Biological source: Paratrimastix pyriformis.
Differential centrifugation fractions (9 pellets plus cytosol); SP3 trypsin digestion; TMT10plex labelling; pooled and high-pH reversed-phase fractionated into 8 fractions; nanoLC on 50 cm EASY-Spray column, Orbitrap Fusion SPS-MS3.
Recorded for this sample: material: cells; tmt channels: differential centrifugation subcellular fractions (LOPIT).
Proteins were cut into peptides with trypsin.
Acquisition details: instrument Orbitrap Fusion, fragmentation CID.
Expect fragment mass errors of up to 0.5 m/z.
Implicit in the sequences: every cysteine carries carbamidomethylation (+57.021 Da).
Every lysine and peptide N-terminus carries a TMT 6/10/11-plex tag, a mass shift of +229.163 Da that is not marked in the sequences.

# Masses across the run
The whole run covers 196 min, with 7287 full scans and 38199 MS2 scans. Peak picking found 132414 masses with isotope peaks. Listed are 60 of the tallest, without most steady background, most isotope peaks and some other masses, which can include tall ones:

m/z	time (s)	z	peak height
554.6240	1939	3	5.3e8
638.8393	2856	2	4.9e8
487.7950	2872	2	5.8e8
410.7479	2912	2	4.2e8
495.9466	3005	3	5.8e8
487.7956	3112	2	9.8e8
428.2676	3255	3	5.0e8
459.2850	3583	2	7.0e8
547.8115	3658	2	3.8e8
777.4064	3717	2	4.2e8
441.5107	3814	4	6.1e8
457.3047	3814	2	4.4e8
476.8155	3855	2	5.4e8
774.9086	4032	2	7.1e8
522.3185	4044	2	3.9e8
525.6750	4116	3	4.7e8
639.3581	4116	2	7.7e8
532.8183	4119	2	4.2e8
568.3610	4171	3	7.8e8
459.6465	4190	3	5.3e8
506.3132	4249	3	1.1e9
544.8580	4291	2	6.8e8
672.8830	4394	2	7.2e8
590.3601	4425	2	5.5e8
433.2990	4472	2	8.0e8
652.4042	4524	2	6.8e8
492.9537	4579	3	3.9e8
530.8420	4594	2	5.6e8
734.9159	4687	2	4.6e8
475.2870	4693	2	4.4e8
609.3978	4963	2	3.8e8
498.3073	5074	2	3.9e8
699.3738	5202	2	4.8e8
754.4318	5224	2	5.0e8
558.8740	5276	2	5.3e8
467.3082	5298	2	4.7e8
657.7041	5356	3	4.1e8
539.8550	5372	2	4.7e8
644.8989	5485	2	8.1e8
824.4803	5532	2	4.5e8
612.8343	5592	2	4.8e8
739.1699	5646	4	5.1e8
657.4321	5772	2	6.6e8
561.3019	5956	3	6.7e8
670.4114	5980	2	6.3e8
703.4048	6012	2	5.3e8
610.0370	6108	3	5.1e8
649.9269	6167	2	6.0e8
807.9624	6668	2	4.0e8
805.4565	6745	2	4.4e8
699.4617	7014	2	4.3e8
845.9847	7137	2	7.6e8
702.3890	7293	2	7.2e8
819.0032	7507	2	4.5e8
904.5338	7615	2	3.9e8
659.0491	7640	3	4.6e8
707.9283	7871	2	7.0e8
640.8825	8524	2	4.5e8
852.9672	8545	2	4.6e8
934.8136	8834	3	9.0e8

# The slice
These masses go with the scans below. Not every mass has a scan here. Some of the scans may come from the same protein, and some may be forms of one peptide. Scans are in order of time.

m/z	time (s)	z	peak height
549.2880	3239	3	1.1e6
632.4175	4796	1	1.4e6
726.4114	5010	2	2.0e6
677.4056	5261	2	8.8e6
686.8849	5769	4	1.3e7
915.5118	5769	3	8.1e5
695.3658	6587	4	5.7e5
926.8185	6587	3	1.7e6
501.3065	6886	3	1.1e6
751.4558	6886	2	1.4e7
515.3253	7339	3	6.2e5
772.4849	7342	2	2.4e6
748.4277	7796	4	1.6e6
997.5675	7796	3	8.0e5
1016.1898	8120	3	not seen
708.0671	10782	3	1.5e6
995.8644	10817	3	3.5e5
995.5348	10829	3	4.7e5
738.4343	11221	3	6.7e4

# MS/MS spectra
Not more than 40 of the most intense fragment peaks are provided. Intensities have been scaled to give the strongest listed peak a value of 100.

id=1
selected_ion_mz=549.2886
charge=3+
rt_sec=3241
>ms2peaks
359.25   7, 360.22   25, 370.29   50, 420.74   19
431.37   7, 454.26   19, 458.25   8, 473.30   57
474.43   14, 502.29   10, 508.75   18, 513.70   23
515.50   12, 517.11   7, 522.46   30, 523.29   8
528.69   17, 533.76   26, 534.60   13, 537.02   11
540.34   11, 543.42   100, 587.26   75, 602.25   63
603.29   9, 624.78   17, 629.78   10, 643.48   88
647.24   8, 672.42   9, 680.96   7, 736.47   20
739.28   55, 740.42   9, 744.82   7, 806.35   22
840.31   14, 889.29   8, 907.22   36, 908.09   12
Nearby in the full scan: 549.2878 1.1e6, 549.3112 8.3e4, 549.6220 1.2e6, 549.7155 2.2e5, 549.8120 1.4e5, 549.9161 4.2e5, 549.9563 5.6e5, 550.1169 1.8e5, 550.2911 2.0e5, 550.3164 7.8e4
Fragment annotation: 543.42 is prec-H2O+++, 643.48 is b(4)+ or b(9)++, 587.26 is b(8)++, 602.25 is y(5)+, 473.30 is y(4)+, 739.28 is y(6)+, 370.29 is y(6)++, 907.22 is b(6)+, 522.46 is b(7)++, 360.22 is y(3)+, 513.70 is b(7)-H2O++, 806.35 is b(5)+, 736.47 is b(11)++, 454.26 is b(6)++, 420.74 is y(7)++, 840.31 is y(7)+, 474.43 is y(4)+ iso1, 908.09 is b(6)+ iso1, 502.29 is y(8)++, 672.42 is b(10)++, 740.42 is y(6)+ iso1, 603.29 is y(5)+ iso1, 458.25 is b(2)+, 359.25 is b(1)+
Putative peptide: EVGQYTHEIGQR - 99%
Source protein: Atrazine chlorohydrolase (PAPYR_8867, A0ABQ8U9P2)

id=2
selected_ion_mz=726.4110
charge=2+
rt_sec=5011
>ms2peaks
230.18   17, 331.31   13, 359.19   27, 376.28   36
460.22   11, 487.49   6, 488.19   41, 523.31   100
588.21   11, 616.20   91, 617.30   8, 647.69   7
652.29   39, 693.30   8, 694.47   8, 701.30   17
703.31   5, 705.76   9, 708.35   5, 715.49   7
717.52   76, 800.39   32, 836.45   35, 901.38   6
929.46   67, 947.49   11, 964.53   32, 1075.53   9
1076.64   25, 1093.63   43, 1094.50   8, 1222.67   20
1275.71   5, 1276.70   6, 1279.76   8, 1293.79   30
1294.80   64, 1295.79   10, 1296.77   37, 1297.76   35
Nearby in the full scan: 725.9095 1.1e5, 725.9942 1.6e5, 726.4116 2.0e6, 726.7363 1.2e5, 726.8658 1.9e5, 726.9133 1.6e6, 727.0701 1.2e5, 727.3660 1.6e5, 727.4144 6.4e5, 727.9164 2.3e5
Fragment annotation: 523.31 is y(2)+, 616.20 is b(3)+, 717.52 is prec-H2O++, 929.46 is b(6)+, 1093.63 is y(7)+, 488.19 is b(2)+, 652.29 is y(3)+, 376.28 is y(1)+, 836.45 is y(5)+, 964.53 is y(6)+, 800.39 is b(5)+, 359.19 is b(1)+, 1076.64 is b(7)+ or y(7)-NH3+, 701.30 is a(4)+, 331.31 is a(1)+, 460.22 is a(2)+, 588.21 is a(3)+, 947.49 is y(6)-NH3+, 1075.53 is y(7)-H2O+, 617.30 is b(3)+ iso1, 1094.50 is y(7)+ iso1, 901.38 is a(6)+
Putative peptide: EEQIAEFK - 99%
Source protein: Calmodulin-related protein (PAPYR_3630, A0ABQ8UM40)

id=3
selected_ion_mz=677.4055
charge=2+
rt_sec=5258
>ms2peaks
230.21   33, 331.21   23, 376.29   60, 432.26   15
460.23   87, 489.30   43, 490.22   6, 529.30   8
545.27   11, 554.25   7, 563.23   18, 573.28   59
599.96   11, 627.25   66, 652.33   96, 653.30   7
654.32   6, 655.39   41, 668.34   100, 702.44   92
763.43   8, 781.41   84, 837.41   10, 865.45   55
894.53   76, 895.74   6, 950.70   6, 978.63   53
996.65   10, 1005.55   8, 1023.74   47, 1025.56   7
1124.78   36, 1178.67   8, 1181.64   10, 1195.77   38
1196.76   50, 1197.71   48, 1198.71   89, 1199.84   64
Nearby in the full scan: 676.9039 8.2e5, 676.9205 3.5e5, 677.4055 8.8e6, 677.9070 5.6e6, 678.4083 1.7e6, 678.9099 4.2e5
Fragment annotation: 668.34 is prec-H2O++, 652.33 is y(3)+, 702.44 is b(4)+, 460.23 is b(2)+, 781.41 is y(4)+, 894.53 is y(5)+, 376.29 is y(1)+, 573.28 is b(3)+, 865.45 is b(5)+, 978.63 is b(6)+, 1023.74 is y(6)+, 489.30 is y(2)+, 331.21 is b(1)+, 432.26 is a(2)+, 545.27 is a(3)+, 837.41 is a(5)+, 763.43 is y(4)-H2O+, 1005.55 is y(6)-H2O+, 653.30 is y(3)+ iso1, 490.22 is y(2)+ iso1
Putative peptide: TEIEYLK - 99%
Source protein: Atrazine chlorohydrolase (PAPYR_8867, A0ABQ8U9P2)

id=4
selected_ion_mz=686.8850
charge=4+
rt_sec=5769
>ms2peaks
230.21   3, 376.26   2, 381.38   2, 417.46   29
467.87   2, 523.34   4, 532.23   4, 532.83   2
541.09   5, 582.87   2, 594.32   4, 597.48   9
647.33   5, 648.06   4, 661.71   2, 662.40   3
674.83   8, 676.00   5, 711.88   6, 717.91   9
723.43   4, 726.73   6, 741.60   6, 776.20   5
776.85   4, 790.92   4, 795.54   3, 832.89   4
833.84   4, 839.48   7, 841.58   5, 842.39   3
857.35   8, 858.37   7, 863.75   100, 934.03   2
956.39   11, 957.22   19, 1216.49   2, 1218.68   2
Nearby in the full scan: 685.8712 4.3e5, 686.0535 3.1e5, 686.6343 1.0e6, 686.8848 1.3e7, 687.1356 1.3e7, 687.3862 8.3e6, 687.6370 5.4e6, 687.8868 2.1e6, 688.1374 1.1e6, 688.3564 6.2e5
Fragment annotation: 417.46 is b(3)++, 956.39 is y(12)++, 597.48 is y(6)++, 674.83 is b(11)+++, 726.73 is y(8)++, 841.58 is y(10)++, 541.09 is y(5)++, 647.33 is b(7)++, 594.32 is y(3)+, 723.43 is y(4)+, 790.92 is y(9)++, 523.34 is y(2)+, 376.26 is y(1)+, 467.87 is b(4)++, 582.87 is b(6)++
Putative peptide: MKDTETEEEIKEAFK - 99%
Source protein: Calmodulin-related protein (PAPYR_3630, A0ABQ8UM40)

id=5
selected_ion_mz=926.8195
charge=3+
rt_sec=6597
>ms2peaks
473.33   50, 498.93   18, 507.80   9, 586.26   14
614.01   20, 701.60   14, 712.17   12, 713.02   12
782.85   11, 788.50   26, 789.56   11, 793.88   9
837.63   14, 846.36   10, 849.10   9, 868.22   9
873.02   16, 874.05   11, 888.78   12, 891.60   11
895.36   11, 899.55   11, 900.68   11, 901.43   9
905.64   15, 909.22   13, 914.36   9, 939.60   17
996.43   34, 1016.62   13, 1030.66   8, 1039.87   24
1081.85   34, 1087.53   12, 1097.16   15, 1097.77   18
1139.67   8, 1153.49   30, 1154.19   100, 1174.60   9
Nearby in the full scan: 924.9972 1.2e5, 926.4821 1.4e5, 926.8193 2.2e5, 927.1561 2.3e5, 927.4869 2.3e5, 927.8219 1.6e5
Fragment annotation: 473.33 is y(2)+, 996.43 is b(17)++ or b(7)-H2O+, 1153.49 is b(20)++, 788.50 is y(5)+, 1039.87 is b(18)++, 614.01 is b(9)++, 939.60 is b(16)++, 873.02 is b(15)-H2O++, 1097.16 is b(19)++, 586.26 is y(3)+, 837.63 is b(14)-H2O++, 701.60 is y(4)+, 1016.62 is y(7)+, 1087.53 is y(8)+, 789.56 is y(5)+ iso1, 895.36 is b(6)-H2O+, 846.36 is b(14)++, 507.80 is b(7)++, 1174.60 is y(9)+, 793.88 is b(13)-H2O++, 1030.66 is b(18)-H2O++
Putative peptide: ECGHSLTIVGGTYSADLSDLPK - 99%
Source protein: Atrazine chlorohydrolase (PAPYR_8867, A0ABQ8U9P2)

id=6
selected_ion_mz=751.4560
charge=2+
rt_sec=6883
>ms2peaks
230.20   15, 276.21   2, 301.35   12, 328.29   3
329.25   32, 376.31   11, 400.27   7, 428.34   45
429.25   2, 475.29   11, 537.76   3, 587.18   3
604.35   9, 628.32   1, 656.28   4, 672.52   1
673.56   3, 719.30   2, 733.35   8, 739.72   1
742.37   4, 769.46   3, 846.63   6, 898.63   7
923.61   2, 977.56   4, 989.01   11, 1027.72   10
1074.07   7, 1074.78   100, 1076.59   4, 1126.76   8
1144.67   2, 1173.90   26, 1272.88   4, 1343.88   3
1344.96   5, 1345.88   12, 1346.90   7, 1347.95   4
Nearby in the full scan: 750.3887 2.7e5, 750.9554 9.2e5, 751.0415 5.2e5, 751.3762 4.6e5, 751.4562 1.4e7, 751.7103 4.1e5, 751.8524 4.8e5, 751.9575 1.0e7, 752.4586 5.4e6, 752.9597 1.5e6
Fragment annotation: 1074.78 is y(7)+, 428.34 is b(2)+, 329.25 is b(1)+, 1173.90 is y(8)+, 301.35 is a(1)+, 475.29 is y(2)+, 376.31 is y(1)+, 1027.72 is b(7)+, 604.35 is y(3)+, 733.35 is y(4)+, 1126.76 is b(8)+, 400.27 is a(2)+, 898.63 is b(6)+, 846.63 is y(5)+, 656.28 is b(4)+, 977.56 is y(6)+, 537.76 is y(7)++, 769.46 is b(5)+, 429.25 is b(2)+ iso1
Putative peptide: VVPMLEEVK - 99%
Source protein: Adenylate kinase (PAPYR_6951, A0ABQ8UE67)

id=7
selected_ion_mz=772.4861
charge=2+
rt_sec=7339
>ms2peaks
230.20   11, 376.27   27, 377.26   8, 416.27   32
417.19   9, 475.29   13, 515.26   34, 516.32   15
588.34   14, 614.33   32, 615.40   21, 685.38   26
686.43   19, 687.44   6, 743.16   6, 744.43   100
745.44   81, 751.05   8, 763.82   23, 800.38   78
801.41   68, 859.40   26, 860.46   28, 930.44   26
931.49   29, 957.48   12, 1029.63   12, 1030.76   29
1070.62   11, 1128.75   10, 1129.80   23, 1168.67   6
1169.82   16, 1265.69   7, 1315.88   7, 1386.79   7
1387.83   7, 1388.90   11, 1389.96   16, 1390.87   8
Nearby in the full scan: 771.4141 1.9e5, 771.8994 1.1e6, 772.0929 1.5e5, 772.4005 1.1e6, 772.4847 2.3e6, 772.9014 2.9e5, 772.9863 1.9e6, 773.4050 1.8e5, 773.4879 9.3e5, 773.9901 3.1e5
Fragment annotation: 744.43 is y(5)+, 800.38 is b(5)+, 515.26 is b(2)+, 416.27 is b(1)+, 614.33 is b(3)+, 376.27 is y(1)+, 685.38 is b(4)+, 859.40 is y(6)+, 930.44 is y(7)+, 516.32 is b(2)+ iso1, 588.34 is y(3)+, 475.29 is y(2)+, 1029.63 is y(8)+, 1128.75 is y(9)+, 417.19 is b(1)+ iso1, 377.26 is y(1)+ iso1, 687.44 is y(4)+, 1168.67 is b(9)+
Putative peptide: WVVAN(deam)GVLVK - 99%
Source protein: Atrazine chlorohydrolase (PAPYR_8867, A0ABQ8U9P2)

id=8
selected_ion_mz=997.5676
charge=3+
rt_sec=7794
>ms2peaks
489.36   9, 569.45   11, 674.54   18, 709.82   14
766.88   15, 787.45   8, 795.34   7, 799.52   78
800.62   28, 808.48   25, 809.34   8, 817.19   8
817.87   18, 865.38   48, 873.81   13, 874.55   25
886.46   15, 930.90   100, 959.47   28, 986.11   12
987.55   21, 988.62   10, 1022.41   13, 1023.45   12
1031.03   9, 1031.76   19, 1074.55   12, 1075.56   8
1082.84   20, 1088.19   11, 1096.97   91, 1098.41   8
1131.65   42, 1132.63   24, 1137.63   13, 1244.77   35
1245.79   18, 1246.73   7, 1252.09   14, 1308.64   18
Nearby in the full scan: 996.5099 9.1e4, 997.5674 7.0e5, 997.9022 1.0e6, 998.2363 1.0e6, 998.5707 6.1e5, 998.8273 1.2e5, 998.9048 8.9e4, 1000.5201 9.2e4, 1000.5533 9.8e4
Fragment annotation: 930.90 is b(16)++, 1096.97 is b(20)++, 799.52 is y(5)+, 1131.65 is y(9)+, 1244.77 is y(10)+, 959.47 is b(17)++, 800.62 is y(5)+ iso1, 808.48 is b(14)-H2O++, 1132.63 is y(9)+ iso1, 987.55 is y(7)+, 674.54 is b(11)++, 1245.79 is y(10)+ iso1, 817.87 is b(14)++, 1308.64 is b(24)++, 886.46 is b(7)+, 766.88 is b(13)++, 709.82 is b(12)++, 1252.09 is b(23)++, 1137.63 is b(9)+, 1074.55 is y(8)+, 569.45 is b(9)++, 988.62 is y(7)+ iso1, 1031.03 is b(19)++, 489.36 is y(2)+, 787.45 is b(6)+, 1075.56 is y(8)+ iso1
Putative peptide: ATGTNIVHNPLANTILGSGMPNVIK - 99%
Source protein: Atrazine chlorohydrolase (PAPYR_8867, A0ABQ8U9P2)

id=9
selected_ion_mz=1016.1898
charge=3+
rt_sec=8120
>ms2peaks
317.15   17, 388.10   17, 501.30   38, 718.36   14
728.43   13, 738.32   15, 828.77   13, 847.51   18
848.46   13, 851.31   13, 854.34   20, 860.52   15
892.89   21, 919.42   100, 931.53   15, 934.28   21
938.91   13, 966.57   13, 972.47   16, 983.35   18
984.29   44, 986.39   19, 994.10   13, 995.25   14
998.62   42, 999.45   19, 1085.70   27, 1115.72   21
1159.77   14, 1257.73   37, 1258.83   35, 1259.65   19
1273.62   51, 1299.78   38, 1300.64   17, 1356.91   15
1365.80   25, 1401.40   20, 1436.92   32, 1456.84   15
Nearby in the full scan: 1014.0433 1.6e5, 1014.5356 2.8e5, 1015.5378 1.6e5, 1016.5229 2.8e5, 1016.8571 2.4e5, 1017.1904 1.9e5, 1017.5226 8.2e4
Fragment annotation: 919.42 is b(6)+, 1273.62 is b(23)++, 998.62 is b(7)-H2O+, 1299.78 is b(10)+, 501.30 is y(5)+, 1436.92 is b(27)++, 1085.70 is y(10)+, 1365.80 is b(25)++, 1115.72 is b(8)+, 1401.40 is b(26)++, 999.45 is b(7)-H2O+ iso1, 317.15 is y(3)+, 388.10 is y(4)+, 972.47 is b(18)-H2O++, 1356.91 is b(25)-H2O++, 728.43 is y(7)+, 966.57 is y(20)++
Putative peptide: MLQM(ox)GIPVAISTDGSGSADNQNILAAAR - 70%; alternatively M(ox)LQMGIPVAISTDGSGSADNQNILAAAR - 20%
Source protein: Atrazine chlorohydrolase (PAPYR_8867, A0ABQ8U9P2)

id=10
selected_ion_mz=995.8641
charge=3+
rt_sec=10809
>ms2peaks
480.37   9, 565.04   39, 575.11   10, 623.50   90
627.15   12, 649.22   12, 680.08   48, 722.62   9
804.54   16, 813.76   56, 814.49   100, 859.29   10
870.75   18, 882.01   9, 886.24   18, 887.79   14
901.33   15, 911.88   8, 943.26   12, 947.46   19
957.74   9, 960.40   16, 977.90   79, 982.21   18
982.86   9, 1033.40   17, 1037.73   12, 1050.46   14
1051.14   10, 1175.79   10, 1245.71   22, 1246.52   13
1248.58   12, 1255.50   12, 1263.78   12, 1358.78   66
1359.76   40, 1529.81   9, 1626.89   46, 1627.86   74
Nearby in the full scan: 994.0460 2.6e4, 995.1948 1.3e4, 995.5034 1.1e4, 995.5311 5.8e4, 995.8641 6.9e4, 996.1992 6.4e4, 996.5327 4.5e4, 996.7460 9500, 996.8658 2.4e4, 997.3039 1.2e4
Fragment annotation: 623.50 is b(9)++, 1358.78 is b(10)+, 813.76 is y(15)++, 1626.89 is y(15)+, 1359.76 is b(10)+ iso1, 1245.71 is b(9)+, 870.75 is y(16)++, 886.24 is y(8)+, 1033.40 is y(9)+, 960.40 is b(7)+, 1050.46 is b(17)++, 1246.52 is b(9)+ iso1, 627.15 is y(5)+, 943.26 is b(7)-NH3+, 649.22 is b(4)+, 859.29 is b(6)+, 1529.81 is y(14)+
Putative peptide: FNGTPLTWVIPGPDQVFSN(deam)GPELLR via the M+1 peak - 65%
Source protein: Atrazine chlorohydrolase (PAPYR_8867, A0ABQ8U9P2), if the peptide is right

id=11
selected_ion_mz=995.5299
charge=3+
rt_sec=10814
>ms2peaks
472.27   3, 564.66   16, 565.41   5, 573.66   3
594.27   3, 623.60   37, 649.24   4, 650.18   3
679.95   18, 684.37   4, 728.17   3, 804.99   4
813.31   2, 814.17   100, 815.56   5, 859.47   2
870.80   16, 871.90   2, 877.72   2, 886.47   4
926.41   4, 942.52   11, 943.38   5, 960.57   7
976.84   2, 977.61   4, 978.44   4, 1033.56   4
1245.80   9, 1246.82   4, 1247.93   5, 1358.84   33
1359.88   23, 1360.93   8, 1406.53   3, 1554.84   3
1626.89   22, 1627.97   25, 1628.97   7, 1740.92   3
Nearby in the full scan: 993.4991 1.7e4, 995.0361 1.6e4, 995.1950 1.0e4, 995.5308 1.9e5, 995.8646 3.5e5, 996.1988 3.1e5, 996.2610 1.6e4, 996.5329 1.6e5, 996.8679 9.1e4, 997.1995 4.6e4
Fragment annotation: 814.17 is y(15)++, 623.60 is b(9)++, 1358.84 is b(10)+, 1627.97 is y(15)+ iso1, 1359.88 is b(10)+ iso1, 1626.89 is y(15)+, 870.80 is y(16)++, 942.52 is b(7)-H2O+, 1245.80 is b(9)+, 960.57 is b(7)+, 943.38 is b(7)-H2O+ iso1, 1247.93 is y(23)++, 1033.56 is y(9)+, 1246.82 is b(9)+ iso1, 649.24 is b(4)+, 804.99 is y(15)-H2O++, 886.47 is y(8)+, 684.37 is y(6)+, 859.47 is b(6)+, 976.84 is b(16)++
Putative peptide: FNGTPLTWVIPGPDQVFSN(deam)GPELLR - 85%
Source protein: Atrazine chlorohydrolase (PAPYR_8867, A0ABQ8U9P2)

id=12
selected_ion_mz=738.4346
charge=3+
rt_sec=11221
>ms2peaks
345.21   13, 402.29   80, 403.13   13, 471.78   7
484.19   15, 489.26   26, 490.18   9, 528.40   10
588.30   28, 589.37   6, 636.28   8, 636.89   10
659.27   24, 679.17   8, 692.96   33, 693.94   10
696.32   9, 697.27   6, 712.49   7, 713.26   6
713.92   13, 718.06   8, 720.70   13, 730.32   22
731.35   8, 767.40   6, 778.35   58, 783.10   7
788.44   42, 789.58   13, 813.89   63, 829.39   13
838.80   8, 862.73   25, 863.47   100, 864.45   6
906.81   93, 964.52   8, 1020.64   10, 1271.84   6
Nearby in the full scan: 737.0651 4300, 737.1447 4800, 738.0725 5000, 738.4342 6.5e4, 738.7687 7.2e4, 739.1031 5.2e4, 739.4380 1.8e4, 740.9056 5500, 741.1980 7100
Fragment annotation: 863.47 is b(16)++, 906.81 is b(17)++, 402.29 is y(4)+, 813.89 is b(15)++, 778.35 is b(14)++, 788.44 is b(6)+, 692.96 is b(12)++, 588.30 is y(6)+, 489.26 is y(5)+, 659.27 is y(7)+, 730.32 is y(8)+, 345.21 is y(3)+, 789.58 is b(6)+ iso1, 403.13 is y(4)+ iso1, 829.39 is y(9)+, 528.40 is b(9)++, 490.18 is y(5)+ iso1, 731.35 is y(8)+ iso1, 712.49 is y(8)-H2O+, 589.37 is y(6)+ iso1
Putative peptide: IGFGLAPGLTDLVAAVSGGLR - 99%
Source protein: Uncharacterized protein (PAPYR_8446, A0ABQ8UG08)

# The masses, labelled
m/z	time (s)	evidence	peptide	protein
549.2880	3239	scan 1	EVGQYTHEIGQR	Atrazine chlorohydrolase (A0ABQ8U9P2)
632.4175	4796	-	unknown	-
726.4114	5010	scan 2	EEQIAEFK	Calmodulin-related protein (A0ABQ8UM40)
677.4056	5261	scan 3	TEIEYLK	Atrazine chlorohydrolase (A0ABQ8U9P2)
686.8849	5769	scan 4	MKDTETEEEIKEAFK	Calmodulin-related protein (A0ABQ8UM40)
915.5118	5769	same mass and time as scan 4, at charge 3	MKDTETEEEIKEAFK	Calmodulin-related protein (A0ABQ8UM40)
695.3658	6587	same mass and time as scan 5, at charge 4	ECGHSLTIVGGTYSADLSDLPK	Atrazine chlorohydrolase (A0ABQ8U9P2)
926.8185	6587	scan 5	ECGHSLTIVGGTYSADLSDLPK	Atrazine chlorohydrolase (A0ABQ8U9P2)
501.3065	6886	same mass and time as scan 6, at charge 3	VVPMLEEVK	Adenylate kinase (A0ABQ8UE67)
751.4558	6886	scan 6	VVPMLEEVK	Adenylate kinase (A0ABQ8UE67)
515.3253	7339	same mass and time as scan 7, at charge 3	WVVAN(deam)GVLVK	Atrazine chlorohydrolase (A0ABQ8U9P2)
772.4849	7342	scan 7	WVVAN(deam)GVLVK	Atrazine chlorohydrolase (A0ABQ8U9P2)
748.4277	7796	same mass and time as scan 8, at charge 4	ATGTNIVHNPLANTILGSGMPNVIK	Atrazine chlorohydrolase (A0ABQ8U9P2)
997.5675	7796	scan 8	ATGTNIVHNPLANTILGSGMPNVIK	Atrazine chlorohydrolase (A0ABQ8U9P2)
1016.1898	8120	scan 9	MLQM(ox)GIPVAISTDGSGSADNQNILAAAR (site uncertain)	Atrazine chlorohydrolase (A0ABQ8U9P2)
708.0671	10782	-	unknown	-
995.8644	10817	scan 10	FNGTPLTWVIPGPDQVFSN(deam)GPELLR via the M+1 peak (uncertain)	Atrazine chlorohydrolase (A0ABQ8U9P2), if the peptide is right
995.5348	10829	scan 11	FNGTPLTWVIPGPDQVFSN(deam)GPELLR	Atrazine chlorohydrolase (A0ABQ8U9P2)
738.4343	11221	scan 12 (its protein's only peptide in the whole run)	IGFGLAPGLTDLVAAVSGGLR	Uncharacterized protein (A0ABQ8UG08) (rests on one peptide)

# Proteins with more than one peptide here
- Scans 1, 3, 5, 7, 8, 9 and 11: 7 peptides of Atrazine chlorohydrolase (PAPYR_8867, A0ABQ8U9P2). These scans cover residues 67-78, 82-103, 243-267, 301-307, 334-386 and 467-476 of its 518 residues. Scan 10 may belong here too.
- Scans 2 and 4: 2 peptides of Calmodulin-related protein (PAPYR_3630, A0ABQ8UM40). These scans cover residues 1396-1403 and 1466-1480 of its 1550 residues.